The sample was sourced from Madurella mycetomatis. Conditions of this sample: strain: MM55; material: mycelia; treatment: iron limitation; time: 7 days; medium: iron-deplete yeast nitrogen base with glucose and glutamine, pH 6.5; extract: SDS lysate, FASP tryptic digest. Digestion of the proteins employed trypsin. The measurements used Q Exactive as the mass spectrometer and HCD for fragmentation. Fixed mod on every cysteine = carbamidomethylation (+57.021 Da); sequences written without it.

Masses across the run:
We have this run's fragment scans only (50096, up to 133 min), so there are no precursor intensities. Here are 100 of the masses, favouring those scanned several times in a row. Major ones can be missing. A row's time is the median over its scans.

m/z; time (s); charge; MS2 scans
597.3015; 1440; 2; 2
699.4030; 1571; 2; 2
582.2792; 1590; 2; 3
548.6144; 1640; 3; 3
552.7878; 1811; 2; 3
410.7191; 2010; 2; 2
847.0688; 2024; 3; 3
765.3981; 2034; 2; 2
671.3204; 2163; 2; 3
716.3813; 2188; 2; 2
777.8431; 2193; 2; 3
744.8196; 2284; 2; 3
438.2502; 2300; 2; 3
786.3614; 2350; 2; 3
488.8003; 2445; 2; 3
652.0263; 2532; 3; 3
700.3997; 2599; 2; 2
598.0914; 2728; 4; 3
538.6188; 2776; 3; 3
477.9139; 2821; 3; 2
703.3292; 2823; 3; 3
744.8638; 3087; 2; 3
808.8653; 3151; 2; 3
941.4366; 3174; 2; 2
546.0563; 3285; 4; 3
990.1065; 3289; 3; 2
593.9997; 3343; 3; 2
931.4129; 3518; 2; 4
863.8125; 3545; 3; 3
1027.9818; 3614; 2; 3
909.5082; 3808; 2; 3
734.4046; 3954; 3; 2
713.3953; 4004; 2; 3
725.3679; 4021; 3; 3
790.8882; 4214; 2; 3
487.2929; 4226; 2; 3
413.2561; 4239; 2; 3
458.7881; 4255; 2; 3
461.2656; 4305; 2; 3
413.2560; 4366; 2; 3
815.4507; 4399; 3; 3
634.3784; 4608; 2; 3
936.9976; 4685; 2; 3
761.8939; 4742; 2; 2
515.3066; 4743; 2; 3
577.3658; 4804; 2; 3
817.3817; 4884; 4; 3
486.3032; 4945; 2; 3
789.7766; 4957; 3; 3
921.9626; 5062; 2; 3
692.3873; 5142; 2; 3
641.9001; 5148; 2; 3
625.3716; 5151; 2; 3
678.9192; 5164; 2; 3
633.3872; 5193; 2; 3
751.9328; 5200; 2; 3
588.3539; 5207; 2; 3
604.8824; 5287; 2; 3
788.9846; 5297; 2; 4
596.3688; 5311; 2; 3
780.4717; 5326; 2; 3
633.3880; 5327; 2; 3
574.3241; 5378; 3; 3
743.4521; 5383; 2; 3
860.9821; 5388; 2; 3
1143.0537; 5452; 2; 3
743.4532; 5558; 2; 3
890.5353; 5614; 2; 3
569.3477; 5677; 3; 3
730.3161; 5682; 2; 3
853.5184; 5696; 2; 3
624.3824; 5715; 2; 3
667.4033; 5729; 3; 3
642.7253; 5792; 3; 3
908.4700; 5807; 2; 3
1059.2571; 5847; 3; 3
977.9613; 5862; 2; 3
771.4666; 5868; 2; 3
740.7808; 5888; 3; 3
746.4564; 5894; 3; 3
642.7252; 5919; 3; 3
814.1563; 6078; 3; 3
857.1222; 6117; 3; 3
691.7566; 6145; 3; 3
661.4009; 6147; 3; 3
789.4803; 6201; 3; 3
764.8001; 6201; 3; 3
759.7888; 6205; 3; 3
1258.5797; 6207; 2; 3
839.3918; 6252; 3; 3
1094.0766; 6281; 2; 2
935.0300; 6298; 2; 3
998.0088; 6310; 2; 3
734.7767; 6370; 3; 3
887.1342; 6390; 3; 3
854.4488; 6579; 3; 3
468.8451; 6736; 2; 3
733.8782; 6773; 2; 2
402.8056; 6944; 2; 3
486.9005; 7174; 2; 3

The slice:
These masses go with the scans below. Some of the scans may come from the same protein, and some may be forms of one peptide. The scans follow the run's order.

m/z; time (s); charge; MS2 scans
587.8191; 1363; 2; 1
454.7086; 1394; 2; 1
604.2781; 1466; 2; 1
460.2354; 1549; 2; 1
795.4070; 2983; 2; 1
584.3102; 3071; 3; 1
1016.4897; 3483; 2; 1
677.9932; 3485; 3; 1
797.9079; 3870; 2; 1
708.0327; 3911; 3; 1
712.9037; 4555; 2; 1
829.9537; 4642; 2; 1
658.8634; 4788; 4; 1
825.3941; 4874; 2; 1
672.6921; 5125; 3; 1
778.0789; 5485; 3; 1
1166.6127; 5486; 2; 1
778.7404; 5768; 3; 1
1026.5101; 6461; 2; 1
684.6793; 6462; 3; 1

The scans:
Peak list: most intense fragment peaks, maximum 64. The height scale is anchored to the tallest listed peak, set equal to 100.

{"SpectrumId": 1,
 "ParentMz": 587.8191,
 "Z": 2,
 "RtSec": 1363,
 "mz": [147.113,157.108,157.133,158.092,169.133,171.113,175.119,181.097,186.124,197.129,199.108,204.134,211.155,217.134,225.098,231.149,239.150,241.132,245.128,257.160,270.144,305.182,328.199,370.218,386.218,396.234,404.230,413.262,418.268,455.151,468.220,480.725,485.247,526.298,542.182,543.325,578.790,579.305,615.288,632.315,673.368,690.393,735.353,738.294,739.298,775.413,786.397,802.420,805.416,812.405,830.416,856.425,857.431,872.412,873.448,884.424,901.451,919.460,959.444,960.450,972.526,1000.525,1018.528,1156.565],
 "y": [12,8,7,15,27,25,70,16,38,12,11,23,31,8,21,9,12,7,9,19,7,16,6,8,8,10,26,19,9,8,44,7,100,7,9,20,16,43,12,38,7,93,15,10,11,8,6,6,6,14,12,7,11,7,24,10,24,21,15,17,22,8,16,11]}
Sequence: RVNDFPTAVR
Conf.: 99%
Source protein: Cytochrome c oxidase subunit 6, mitochondrial (MMYC01_201451, A0A175WCH5)
Assignments: y1-18 at 157.108, y1-17 at 158.092, internal AV at 171.113, y1 at 175.119, internal PT-18 at 181.097, internal PT at 199.108, internal FP-28 at 217.134, b2-17 at 239.150, internal FP at 245.128, y2-17 at 257.160, internal PTA at 270.144, y3-17 at 328.199, b3 at 370.218, b4-17 at 468.220, b4 at 485.247, y5-17 at 526.298, y5 at 543.325, p-17^2 at 579.305, b5-17 at 615.288, b5 at 632.315, y6-17 at 673.368, y6 at 690.393, a7 at 802.420, y7 at 805.416, b7-18 at 812.405, b7 at 830.416, b8-17 at 884.424, b8 at 901.451, y8 at 919.460, a9 at 972.526, b9 at 1000.525, y9 at 1018.528
Another precursor seems to contribute: AGKFPTPVSHSDDLTGK, charge 3, m/z 586.30; its peaks: y1 at 147.113, y2 at 204.134, y3 at 305.182, b4 at 404.230, y4 at 418.268, y7 at 735.353, y8 at 872.412, y9 at 959.444

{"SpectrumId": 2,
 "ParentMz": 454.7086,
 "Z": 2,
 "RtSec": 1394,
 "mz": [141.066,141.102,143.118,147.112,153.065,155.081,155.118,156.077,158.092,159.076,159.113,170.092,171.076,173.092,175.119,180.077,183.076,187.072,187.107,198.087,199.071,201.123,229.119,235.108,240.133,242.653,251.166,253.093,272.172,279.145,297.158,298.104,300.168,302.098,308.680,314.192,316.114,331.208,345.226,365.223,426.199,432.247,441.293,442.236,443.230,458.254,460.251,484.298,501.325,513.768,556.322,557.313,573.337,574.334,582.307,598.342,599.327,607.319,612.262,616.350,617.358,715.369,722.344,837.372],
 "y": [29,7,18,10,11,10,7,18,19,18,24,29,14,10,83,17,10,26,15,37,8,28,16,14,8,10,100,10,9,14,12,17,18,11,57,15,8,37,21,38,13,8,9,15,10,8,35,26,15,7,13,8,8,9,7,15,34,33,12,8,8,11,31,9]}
Sequence: ADDFEGVR
Conf.: 99%
Source protein: V-type proton ATPase subunit (MMYC01_210474, A0A175VMS2)
Assignments: y1-17 at 158.092, a2 at 159.076, y1 at 175.119, b2 at 187.072, b3 at 302.098, y3 at 331.208, y4-18 at 442.236, y4 at 460.251, y5 at 607.319, y6 at 722.344, y7 at 837.372

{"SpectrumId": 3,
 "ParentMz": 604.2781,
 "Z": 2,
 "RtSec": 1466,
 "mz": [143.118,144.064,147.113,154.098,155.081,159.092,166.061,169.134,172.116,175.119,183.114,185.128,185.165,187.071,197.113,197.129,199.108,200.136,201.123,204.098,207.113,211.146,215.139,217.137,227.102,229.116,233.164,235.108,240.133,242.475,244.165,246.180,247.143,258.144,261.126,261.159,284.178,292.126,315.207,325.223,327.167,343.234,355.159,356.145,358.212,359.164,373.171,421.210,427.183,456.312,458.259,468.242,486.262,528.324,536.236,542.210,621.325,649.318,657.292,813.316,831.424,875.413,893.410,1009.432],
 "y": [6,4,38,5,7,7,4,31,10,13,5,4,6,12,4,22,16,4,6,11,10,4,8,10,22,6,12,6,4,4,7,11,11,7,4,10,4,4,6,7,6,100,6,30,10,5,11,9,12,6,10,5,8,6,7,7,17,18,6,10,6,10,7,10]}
Sequence: KEDLYPEEAN
Conf.: 99%
Source protein: Cytochrome c oxidase subunit 6, mitochondrial (MMYC01_201451, A0A175WCH5)
Assignments: y2-17 at 187.071, y2 at 204.098, b2-18 at 240.133, b2 at 258.144, b3-18 at 355.159, b3-17 at 356.145, b3 at 373.171, b4-18 at 468.242, y5-17 at 542.210, a5 at 621.325, b5 at 649.318, b7 at 875.413

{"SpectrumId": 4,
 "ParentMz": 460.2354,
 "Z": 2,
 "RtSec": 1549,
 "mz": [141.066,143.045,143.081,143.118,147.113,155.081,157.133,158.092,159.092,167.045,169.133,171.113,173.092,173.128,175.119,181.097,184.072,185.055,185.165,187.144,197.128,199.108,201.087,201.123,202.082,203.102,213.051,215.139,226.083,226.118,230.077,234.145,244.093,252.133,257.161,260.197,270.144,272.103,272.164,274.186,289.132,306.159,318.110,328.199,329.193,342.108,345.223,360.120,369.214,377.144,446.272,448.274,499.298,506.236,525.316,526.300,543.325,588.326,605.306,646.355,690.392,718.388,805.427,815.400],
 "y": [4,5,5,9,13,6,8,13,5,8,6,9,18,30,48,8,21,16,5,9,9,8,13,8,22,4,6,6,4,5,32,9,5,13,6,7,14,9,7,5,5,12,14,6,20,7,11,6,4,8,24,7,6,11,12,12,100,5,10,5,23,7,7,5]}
Compared with scan 1, the neutral mass is about 255.17 Da lighter. The peaks in common include that scan's y1, y5, y6 and y7. Moved by the same mass: that scan's b4 to 230.077 (b2 here), b5 to 377.144 (b3 here).
Sequence: NDFPTAVR
Conf.: 99%
Source protein: Cytochrome c oxidase subunit 6, mitochondrial (MMYC01_201451, A0A175WCH5)
Assignments: internal AV-28 at 143.118, internal TA-18 at 155.081, y1-17 at 158.092, internal AV at 171.113, internal TA at 173.092, y1 at 175.119, internal PT-18 at 181.097, internal PT at 199.108, a2 at 202.082, b2-17 at 213.051, b2 at 230.077, internal PTA-18 at 252.133, y2-17 at 257.161, internal PTA at 270.144, y5^2 at 272.164, y2 at 274.186, y3-17 at 328.199, y3 at 345.223, b3-17 at 360.120, internal PTAV at 369.214, b3 at 377.144, y4 at 446.272, y5-18 at 525.316, y5-17 at 526.300, y5 at 543.325, y6 at 690.392, y7 at 805.427

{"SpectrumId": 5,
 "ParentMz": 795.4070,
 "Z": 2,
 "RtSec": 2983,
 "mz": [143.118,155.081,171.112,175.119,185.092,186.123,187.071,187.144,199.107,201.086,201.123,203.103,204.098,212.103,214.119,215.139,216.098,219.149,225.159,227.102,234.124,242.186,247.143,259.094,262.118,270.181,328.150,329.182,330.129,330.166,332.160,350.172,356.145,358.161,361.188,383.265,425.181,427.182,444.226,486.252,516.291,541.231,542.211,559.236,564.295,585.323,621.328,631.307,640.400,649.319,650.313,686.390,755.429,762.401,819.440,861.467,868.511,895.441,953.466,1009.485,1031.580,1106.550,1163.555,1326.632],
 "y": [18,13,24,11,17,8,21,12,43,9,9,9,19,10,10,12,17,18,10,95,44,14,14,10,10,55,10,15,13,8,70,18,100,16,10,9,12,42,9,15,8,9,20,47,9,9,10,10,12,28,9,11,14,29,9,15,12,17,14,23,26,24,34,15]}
Compared with scan 3, the neutral mass is about 382.26 Da heavier. Shared peaks include that scan's y2. Shifted by that mass: scan 3's b2 to 640.400 (b6 here), b3 to 755.429 (b7 here), b5 to 1031.580 (b9 here).
Sequence: GIVLKEDLYPEEAN
Conf.: 99%
Source protein: Cytochrome c oxidase subunit 6, mitochondrial (MMYC01_201451, A0A175WCH5)
Assignments: a2 at 143.118, b2 at 171.112, y2-17 at 187.071, y2 at 204.098, a3 at 242.186, b3 at 270.181, internal EEA at 330.129, internal PEE at 356.145, internal EDL at 358.161, b4 at 383.265, internal PEEA at 427.182, internal LKED at 486.252, b9^2 at 516.291, y5-18 at 541.231, y5-17 at 542.211, y5 at 559.236, b6 at 640.400, b7 at 755.429, b8 at 868.511, b9 at 1031.580

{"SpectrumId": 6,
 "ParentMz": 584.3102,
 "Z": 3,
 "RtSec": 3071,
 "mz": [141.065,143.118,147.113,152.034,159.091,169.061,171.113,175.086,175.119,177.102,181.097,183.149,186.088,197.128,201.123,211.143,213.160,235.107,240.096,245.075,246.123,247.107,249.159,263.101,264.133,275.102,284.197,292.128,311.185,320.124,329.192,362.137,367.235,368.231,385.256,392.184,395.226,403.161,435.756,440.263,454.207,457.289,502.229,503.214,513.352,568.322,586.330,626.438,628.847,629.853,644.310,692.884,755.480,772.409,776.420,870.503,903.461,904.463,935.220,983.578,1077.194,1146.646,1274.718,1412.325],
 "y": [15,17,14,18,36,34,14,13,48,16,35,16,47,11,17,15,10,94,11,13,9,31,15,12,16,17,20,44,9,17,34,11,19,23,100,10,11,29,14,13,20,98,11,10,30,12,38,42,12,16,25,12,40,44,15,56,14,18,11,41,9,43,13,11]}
Sequence: GQYQQYLDELKPLR
Conf.: 99%
Source protein: Cytochrome c oxidase subunit 6, mitochondrial (MMYC01_201451, A0A175WCH5)
Assignments: b2-17 at 169.061, y1 at 175.119, b2 at 186.088, y3-17 at 368.231, y3 at 385.256, internal YLD at 392.184, y7^2 at 435.756, y4 at 513.352, y5 at 626.438, y10-18^2 at 628.847, y11-18^2 at 692.884, y6 at 755.480, y7 at 870.503, y9 at 1146.646, y10 at 1274.718

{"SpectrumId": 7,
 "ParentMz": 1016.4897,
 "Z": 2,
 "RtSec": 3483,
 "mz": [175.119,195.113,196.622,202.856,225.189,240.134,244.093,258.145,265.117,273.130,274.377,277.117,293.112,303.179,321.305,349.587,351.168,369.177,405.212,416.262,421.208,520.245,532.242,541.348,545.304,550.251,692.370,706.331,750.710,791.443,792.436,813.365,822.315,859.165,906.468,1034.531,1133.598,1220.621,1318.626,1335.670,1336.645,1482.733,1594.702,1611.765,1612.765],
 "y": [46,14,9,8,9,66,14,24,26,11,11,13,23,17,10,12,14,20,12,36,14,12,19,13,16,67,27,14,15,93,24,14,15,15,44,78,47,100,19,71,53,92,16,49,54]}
Sequence: YEKEFDSVQDVFELQR
Conf.: 99%
Source protein: Cytochrome c oxidase subunit 6, mitochondrial (MMYC01_201451, A0A175WCH5)
Assignments: y1 at 175.119, internal EK-18 at 240.134, internal QD at 244.093, internal EK at 258.145, a2 at 265.117, internal EF at 277.117, b2 at 293.112, y2 at 303.179, internal KEF at 405.212, y3 at 416.262, b3 at 421.208, b4-18 at 532.242, y4 at 545.304, b4 at 550.251, y5 at 692.370, y6 at 791.443, y7 at 906.468, y8 at 1034.531, y9 at 1133.598, y10 at 1220.621, y11-17 at 1318.626, y11 at 1335.670, y12 at 1482.733, y13 at 1611.765, y13 isotope at 1612.765

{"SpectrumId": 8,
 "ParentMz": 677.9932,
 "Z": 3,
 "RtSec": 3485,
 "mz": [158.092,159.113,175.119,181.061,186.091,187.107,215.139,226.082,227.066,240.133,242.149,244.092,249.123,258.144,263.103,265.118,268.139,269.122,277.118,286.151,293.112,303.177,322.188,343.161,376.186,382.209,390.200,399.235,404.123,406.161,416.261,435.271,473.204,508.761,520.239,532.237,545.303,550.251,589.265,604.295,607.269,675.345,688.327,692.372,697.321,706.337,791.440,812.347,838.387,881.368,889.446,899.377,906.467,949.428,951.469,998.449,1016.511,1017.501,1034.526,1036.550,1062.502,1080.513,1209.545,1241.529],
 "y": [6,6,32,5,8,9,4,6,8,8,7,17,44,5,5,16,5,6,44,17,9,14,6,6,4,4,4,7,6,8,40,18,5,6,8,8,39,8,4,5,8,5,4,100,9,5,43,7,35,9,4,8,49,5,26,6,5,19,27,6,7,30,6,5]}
The same neutral mass as scan 7, at another charge and at about the same time. The peaks in common include scan 7's y1, y2, y3, y4, y5, y6, y7 and y8.
Sequence: YEKEFDSVQDVFELQR
Conf.: 99%
Source protein: Cytochrome c oxidase subunit 6, mitochondrial (MMYC01_201451, A0A175WCH5)
Assignments: y1-17 at 158.092, internal SV-28 at 159.113, y1 at 175.119, internal SV at 187.107, internal EK-18 at 240.133, internal LQ at 242.149, internal QD at 244.092, internal EK at 258.144, internal FD at 263.103, a2 at 265.118, y2-17 at 286.151, b2 at 293.112, y2 at 303.177, internal VQD at 343.161, internal VFE at 376.186, internal FEL at 390.200, y3-17 at 399.235, y3 at 416.261, y8-18^2 at 508.761, internal KEFD at 520.239, b4-18 at 532.237, y4 at 545.303, b4 at 550.251, y5-17 at 675.345, y5 at 692.372, b5 at 697.321, y6 at 791.440, b6 at 812.347, b7-18 at 881.368, y7-17 at 889.446, b7 at 899.377, y7 at 906.467, b8 at 998.449, y8-18 at 1016.511, y8-17 at 1017.501, y8 at 1034.526, b10 at 1241.529
Another precursor seems to contribute: FEELCQDLFR, charge 2, m/z 678.82; its peaks: b2 at 277.118, y2 at 322.188, b3 at 406.161, y3 at 435.271, y6 at 838.387, y7 at 951.469, y8 at 1080.513

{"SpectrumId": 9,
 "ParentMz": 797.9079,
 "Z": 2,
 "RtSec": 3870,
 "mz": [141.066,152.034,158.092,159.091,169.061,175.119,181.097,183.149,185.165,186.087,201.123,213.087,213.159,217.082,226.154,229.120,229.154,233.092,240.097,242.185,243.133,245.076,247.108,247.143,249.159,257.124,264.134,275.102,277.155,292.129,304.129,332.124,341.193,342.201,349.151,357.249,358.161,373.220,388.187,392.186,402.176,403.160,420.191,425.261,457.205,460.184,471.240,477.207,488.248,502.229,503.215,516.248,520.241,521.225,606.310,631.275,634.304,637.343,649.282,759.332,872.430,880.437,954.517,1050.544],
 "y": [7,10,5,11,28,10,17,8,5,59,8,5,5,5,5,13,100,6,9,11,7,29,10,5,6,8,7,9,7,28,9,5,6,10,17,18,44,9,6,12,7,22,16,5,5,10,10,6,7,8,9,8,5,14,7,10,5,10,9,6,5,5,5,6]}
Relative to scan 6, this peptide measures about 156.11 Da lighter. The peaks in common include that scan's b2. Moved by the same mass: scan 6's y3 to 229.154 (y2 here), y4 to 357.249 (y3 here).
Sequence: GQYQQYLDELKPL
Conf.: 70%
Runners-up: other, probability 30%
Source protein: Cytochrome c oxidase subunit 6, mitochondrial (MMYC01_201451, A0A175WCH5), if the peptide is right
Assignments: a2 at 158.092, b2-17 at 169.061, b2 at 186.087, y2 at 229.154, b3-17 at 332.124, b3 at 349.151, y3 at 357.249, internal LDE at 358.161, internal QYQ at 420.191, b4-17 at 460.184, b4 at 477.207, internal QYLD at 520.241, internal YLDE at 521.225

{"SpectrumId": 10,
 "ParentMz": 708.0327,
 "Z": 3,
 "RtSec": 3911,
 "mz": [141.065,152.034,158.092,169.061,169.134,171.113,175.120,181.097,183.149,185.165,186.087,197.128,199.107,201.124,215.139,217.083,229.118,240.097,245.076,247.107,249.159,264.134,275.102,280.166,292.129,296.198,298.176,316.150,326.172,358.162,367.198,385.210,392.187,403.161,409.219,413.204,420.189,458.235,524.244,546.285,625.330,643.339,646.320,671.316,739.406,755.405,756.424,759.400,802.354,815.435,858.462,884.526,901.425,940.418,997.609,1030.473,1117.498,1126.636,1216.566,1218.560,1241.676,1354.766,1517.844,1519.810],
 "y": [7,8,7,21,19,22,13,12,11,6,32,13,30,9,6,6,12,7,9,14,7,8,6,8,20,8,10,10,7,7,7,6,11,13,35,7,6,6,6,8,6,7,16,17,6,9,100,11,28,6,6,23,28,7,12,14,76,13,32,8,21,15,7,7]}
Relative to scan 6, this peptide measures about 371.17 Da heavier. The peaks in common include that scan's b2. Moved by the same mass: that scan's y1 to 546.285 (y4 here), y3 to 756.424 (y6 here), y4 to 884.526 (y7 here), y5 to 997.609 (y8 here), y6 to 1126.636 (y9 here).
Sequence: GQYQQYLDELKPLREEL
Conf.: 99%
Source protein: Cytochrome c oxidase subunit 6, mitochondrial (MMYC01_201451, A0A175WCH5)
Assignments: a2 at 158.092, b2-17 at 169.061, b2 at 186.087, internal LDE at 358.162, internal QYQ at 420.189, y4 at 546.285, internal PLREE at 625.330, y6-17 at 739.406, y6 at 756.424, y12^2 at 759.400, y7 at 884.526, y8 at 997.609, y9 at 1126.636, y10 at 1241.676, y11 at 1354.766, y12 at 1517.844

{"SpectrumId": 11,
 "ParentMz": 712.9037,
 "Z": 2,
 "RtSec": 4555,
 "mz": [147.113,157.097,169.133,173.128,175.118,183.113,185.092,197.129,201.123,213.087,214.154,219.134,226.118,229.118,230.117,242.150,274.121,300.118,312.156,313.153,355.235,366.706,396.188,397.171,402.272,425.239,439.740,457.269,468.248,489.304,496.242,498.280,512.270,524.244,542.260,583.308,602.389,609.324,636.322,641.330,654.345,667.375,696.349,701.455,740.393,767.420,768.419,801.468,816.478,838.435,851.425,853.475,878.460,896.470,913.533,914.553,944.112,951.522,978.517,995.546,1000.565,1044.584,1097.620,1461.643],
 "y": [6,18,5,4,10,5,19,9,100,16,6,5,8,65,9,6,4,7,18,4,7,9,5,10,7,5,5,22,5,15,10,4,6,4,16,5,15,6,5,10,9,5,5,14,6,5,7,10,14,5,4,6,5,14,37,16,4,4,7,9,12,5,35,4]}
Sequence: DLVPSPDVLSAALK
Conf.: 99%
Source protein: Cytochrome c oxidase subunit 6, mitochondrial (MMYC01_201451, A0A175WCH5)
Assignments: y1 at 147.113, internal PS-28 at 157.097, internal VP-28 at 169.133, internal PS at 185.092, internal VP at 197.129, a2 at 201.123, internal PD at 213.087, b2 at 229.118, internal SPD at 300.118, internal PDV at 312.156, internal PSPD at 397.171, y4 at 402.272, b4 at 425.239, y9^2 at 457.269, y5 at 489.304, internal PSPDV at 496.242, b5 at 512.270, internal PDVLSA at 583.308, y6 at 602.389, b6 at 609.324, y7 at 701.455, y8 at 816.478, y9 at 913.533, y10 at 1000.565, y11 at 1097.620

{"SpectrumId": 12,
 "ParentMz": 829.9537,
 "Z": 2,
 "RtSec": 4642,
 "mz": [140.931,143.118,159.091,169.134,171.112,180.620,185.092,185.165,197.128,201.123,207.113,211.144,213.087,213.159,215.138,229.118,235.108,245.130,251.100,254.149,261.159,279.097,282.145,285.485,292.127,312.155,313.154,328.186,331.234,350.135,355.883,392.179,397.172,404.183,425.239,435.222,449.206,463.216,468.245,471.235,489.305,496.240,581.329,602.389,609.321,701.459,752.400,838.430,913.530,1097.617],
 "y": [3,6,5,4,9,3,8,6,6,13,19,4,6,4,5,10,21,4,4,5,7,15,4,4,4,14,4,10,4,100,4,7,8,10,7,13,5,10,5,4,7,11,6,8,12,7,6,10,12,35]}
Compared with scan 11, this peptide measures about 234.10 Da heavier. Shared peaks include scan 11's y5, y6, y7, y9 and y11. Moved by the same mass: that scan's b2 to 463.216 (b4 here).
Sequence: AYDLVPSPDVLSAALK
Conf.: 99%
Source protein: Cytochrome c oxidase subunit 6, mitochondrial (MMYC01_201451, A0A175WCH5)
Assignments: internal VP-28 at 169.134, internal PS at 185.092, internal LV-28 at 185.165, internal VP at 197.128, internal LS at 201.123, a2 at 207.113, internal PD at 213.087, internal LV at 213.159, internal DL at 229.118, b2 at 235.108, internal YD-28 at 251.100, internal YD at 279.097, internal PSP at 282.145, internal PDV at 312.155, internal DLV at 328.186, y3 at 331.234, b3 at 350.135, internal YDL at 392.179, internal PSPD at 397.172, internal DLVP at 425.239, a4 at 435.222, b4 at 463.216, y5 at 489.305, internal PSPDV at 496.240, y6 at 602.389, internal PSPDVL at 609.321, y7 at 701.459, y9 at 913.530, y11 at 1097.617

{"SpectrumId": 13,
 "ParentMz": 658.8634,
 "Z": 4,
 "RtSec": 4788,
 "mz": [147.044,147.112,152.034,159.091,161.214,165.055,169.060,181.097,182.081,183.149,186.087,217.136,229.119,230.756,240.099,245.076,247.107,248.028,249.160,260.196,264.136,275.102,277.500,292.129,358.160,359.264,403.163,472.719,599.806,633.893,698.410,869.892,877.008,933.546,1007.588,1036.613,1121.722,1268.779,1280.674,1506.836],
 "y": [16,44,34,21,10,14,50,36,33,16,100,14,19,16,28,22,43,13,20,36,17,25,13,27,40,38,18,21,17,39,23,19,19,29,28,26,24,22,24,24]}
Sequence: GQYQQYLDELKPLREELGIVLK
Conf.: 60%
Runners-up: other, probability 40%
Source protein: Cytochrome c oxidase subunit 6, mitochondrial (MMYC01_201451, A0A175WCH5), if the peptide is right
Assignments: y1 at 147.112, b2-17 at 169.060, b2 at 186.087, y2 at 260.196, internal LDE at 358.160, y3 at 359.264, y11^2 at 633.893

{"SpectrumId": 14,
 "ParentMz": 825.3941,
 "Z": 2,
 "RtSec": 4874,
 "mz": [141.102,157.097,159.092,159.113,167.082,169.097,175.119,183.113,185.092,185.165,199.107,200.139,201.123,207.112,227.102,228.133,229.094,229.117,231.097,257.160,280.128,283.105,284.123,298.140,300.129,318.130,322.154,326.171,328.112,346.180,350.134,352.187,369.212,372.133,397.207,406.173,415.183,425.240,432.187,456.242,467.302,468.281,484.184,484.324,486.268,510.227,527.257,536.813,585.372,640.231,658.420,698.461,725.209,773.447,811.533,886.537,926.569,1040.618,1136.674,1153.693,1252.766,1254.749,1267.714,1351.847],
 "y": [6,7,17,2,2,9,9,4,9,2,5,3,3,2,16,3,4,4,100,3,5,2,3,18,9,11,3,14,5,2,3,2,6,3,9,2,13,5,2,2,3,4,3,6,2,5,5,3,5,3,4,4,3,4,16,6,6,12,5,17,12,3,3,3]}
Sequence: NLNNAFAYDLVPSPD
Conf.: 60%
Runners-up: other, probability 40%
Source protein: Cytochrome c oxidase subunit 6, mitochondrial (MMYC01_201451, A0A175WCH5), if the peptide is right
Assignments: a2 at 200.139, b2 at 228.133, y2 at 231.097, internal NNA at 300.129, y3 at 318.130, internal AYD at 350.134, y4 at 415.183, internal DLVP at 425.240, b5-17 at 510.227, b5 at 527.257

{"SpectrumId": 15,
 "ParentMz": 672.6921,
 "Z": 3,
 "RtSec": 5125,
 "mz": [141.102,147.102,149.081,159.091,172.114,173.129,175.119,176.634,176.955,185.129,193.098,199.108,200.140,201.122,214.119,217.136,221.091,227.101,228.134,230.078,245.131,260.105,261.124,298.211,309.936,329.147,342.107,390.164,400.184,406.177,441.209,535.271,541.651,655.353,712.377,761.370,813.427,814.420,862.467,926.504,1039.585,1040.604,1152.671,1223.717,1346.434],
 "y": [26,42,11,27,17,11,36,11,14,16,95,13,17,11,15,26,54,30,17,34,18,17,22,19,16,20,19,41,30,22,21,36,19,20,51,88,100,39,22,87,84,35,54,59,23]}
Sequence: GYMIDNVALLITGTLHER
Conf.: 99%
Source protein: V-type proton ATPase subunit (MMYC01_210474, A0A175VMS2)
Assignments: y1 at 175.119, internal AL at 185.129, a2 at 193.098, internal NV at 214.119, internal MI-28 at 217.136, b2 at 221.091, internal DN at 230.078, internal MI at 245.131, internal ALL at 298.211, internal DNV at 329.147, internal DNVA at 400.184, y5 at 655.353, y6 at 712.377, y7 at 813.427, y8 at 926.504, y9 at 1039.585, y10 at 1152.671, y11 at 1223.717

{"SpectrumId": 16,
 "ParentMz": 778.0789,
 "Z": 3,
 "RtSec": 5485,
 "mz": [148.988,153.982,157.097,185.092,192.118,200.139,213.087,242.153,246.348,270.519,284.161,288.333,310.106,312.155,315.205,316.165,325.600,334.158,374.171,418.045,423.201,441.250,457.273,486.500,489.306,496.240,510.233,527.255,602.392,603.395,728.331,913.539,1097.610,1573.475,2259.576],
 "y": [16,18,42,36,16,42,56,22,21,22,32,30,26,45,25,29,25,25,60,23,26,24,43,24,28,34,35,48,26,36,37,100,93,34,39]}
Relative to scan 12, the neutral mass is about 673.32 Da heavier. The peaks in common include that scan's y5, y6, y9 and y11.
Sequence: NLNNAFAYDLVPSPDVLSAALK
Conf.: 60%
Runners-up: other, probability 40%
Source protein: Cytochrome c oxidase subunit 6, mitochondrial (MMYC01_201451, A0A175WCH5), if the peptide is right
Assignments: a2 at 200.139, internal VPS at 284.161, internal PDV at 312.155, y9^2 at 457.273, y5 at 489.306, internal PSPDV at 496.240, b5-17 at 510.233, b5 at 527.255, y6 at 602.392, b7-17 at 728.331, y9 at 913.539, y11 at 1097.610

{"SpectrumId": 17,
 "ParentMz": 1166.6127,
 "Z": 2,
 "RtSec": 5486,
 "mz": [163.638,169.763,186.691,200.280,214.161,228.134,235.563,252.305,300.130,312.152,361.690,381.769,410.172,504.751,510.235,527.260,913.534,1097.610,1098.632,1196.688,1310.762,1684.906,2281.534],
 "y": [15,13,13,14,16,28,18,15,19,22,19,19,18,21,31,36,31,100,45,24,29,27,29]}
Sequence: NLNNAFAYDLVPSPDVLSAALK
Conf.: 60%
Runners-up: other, probability 40%
Source protein: Cytochrome c oxidase subunit 6, mitochondrial (MMYC01_201451, A0A175WCH5), if the peptide is right
Assignments: b2 at 228.134, internal NNA at 300.130, internal PDV at 312.152, b5-17 at 510.235, b5 at 527.260, y9 at 913.534, y11 at 1097.610, y12 at 1196.688

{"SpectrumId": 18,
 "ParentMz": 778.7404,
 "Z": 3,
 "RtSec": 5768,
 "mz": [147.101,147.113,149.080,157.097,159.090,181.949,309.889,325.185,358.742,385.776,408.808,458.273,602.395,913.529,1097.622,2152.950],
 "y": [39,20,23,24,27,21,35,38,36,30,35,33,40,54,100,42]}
Sequence: NLNN[Deamidated]AFAYDLVPSPDVLSAALK selected as M+1
Conf.: 20%
Runners-up: NLN[Deamidated]NAFAYDLVPSPDVLSAALK selected as M+1, probability 20%; N[Deamidated]LNNAFAYDLVPSPDVLSAALK selected as M+1, probability 15%; other, probability 45%
Source protein: Cytochrome c oxidase subunit 6, mitochondrial (MMYC01_201451, A0A175WCH5), if the peptide is right
Assignments for the leading candidate: y1 at 147.113, y6 at 602.395, y9 at 913.529, y11 at 1097.622

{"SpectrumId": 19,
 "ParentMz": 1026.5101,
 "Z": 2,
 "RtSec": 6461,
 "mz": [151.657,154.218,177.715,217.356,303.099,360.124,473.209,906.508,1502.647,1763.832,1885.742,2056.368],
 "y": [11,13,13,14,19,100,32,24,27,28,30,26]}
Sequence: [Acetyl]-MEGLLFNANNGYLEGIVR
Conf.: 60%
Runners-up: other, probability 40%
Source protein: V-type proton ATPase subunit (MMYC01_210474, A0A175VMS2), if the peptide is right
Assignments: b2 at 303.099, b3 at 360.124, b4 at 473.209, y8 at 906.508

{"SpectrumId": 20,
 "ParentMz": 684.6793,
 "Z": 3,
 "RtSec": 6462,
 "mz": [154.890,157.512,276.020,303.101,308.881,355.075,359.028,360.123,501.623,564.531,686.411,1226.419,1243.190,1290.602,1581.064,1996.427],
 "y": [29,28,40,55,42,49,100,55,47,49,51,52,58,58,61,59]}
Sequence: [Acetyl]-MEGLLFNANNGYLEGIVR
Conf.: 60%
Runners-up: other, probability 40%
Source protein: V-type proton ATPase subunit (MMYC01_210474, A0A175VMS2), if the peptide is right
Assignments: b2 at 303.101, b3 at 360.123, y6 at 686.411

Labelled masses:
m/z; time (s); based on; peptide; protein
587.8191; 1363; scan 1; RVNDFPTAVR; Cytochrome c oxidase subunit 6, mitochondrial (A0A175WCH5)
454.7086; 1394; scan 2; ADDFEGVR; V-type proton ATPase subunit (A0A175VMS2)
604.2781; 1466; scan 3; KEDLYPEEAN; Cytochrome c oxidase subunit 6, mitochondrial (A0A175WCH5)
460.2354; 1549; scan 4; NDFPTAVR; Cytochrome c oxidase subunit 6, mitochondrial (A0A175WCH5)
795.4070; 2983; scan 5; GIVLKEDLYPEEAN; Cytochrome c oxidase subunit 6, mitochondrial (A0A175WCH5)
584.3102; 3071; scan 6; GQYQQYLDELKPLR; Cytochrome c oxidase subunit 6, mitochondrial (A0A175WCH5)
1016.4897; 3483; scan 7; YEKEFDSVQDVFELQR; Cytochrome c oxidase subunit 6, mitochondrial (A0A175WCH5)
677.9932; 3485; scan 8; YEKEFDSVQDVFELQR; Cytochrome c oxidase subunit 6, mitochondrial (A0A175WCH5)
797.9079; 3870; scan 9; GQYQQYLDELKPL (uncertain); Cytochrome c oxidase subunit 6, mitochondrial (A0A175WCH5), if the peptide is right
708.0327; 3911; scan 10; GQYQQYLDELKPLREEL; Cytochrome c oxidase subunit 6, mitochondrial (A0A175WCH5)
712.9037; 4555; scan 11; DLVPSPDVLSAALK; Cytochrome c oxidase subunit 6, mitochondrial (A0A175WCH5)
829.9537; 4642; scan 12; AYDLVPSPDVLSAALK; Cytochrome c oxidase subunit 6, mitochondrial (A0A175WCH5)
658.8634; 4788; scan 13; GQYQQYLDELKPLREELGIVLK (uncertain); Cytochrome c oxidase subunit 6, mitochondrial (A0A175WCH5), if the peptide is right
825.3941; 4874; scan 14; NLNNAFAYDLVPSPD (uncertain); Cytochrome c oxidase subunit 6, mitochondrial (A0A175WCH5), if the peptide is right
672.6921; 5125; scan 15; GYMIDNVALLITGTLHER; V-type proton ATPase subunit (A0A175VMS2)
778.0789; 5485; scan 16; NLNNAFAYDLVPSPDVLSAALK (uncertain); Cytochrome c oxidase subunit 6, mitochondrial (A0A175WCH5), if the peptide is right
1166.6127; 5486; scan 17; NLNNAFAYDLVPSPDVLSAALK (uncertain); Cytochrome c oxidase subunit 6, mitochondrial (A0A175WCH5), if the peptide is right
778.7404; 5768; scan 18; NLNN[Deamidated]AFAYDLVPSPDVLSAALK selected as M+1 (only a guess); Cytochrome c oxidase subunit 6, mitochondrial (A0A175WCH5), if the peptide is right
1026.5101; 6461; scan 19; [Acetyl]-MEGLLFNANNGYLEGIVR (uncertain); V-type proton ATPase subunit (A0A175VMS2), if the peptide is right
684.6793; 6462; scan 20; [Acetyl]-MEGLLFNANNGYLEGIVR (uncertain); V-type proton ATPase subunit (A0A175VMS2), if the peptide is right

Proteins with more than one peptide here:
- Scans 1, 3, 4, 5, 6, 7, 8, 10, 11 and 12: 9 peptides of Cytochrome c oxidase subunit 6, mitochondrial (MMYC01_201451, A0A175WCH5). These scans cover residues 67-82, 89-104, 108-117 and 130-160 of its 160 residues. Scans 9, 13, 14, 16, 17 and 18 may belong here too.
- Scans 2 and 15: 2 peptides of V-type proton ATPase subunit (MMYC01_210474, A0A175VMS2). These scans cover residues 99-116 and 258-265 of its 365 residues. Scans 19 and 20 may belong here too.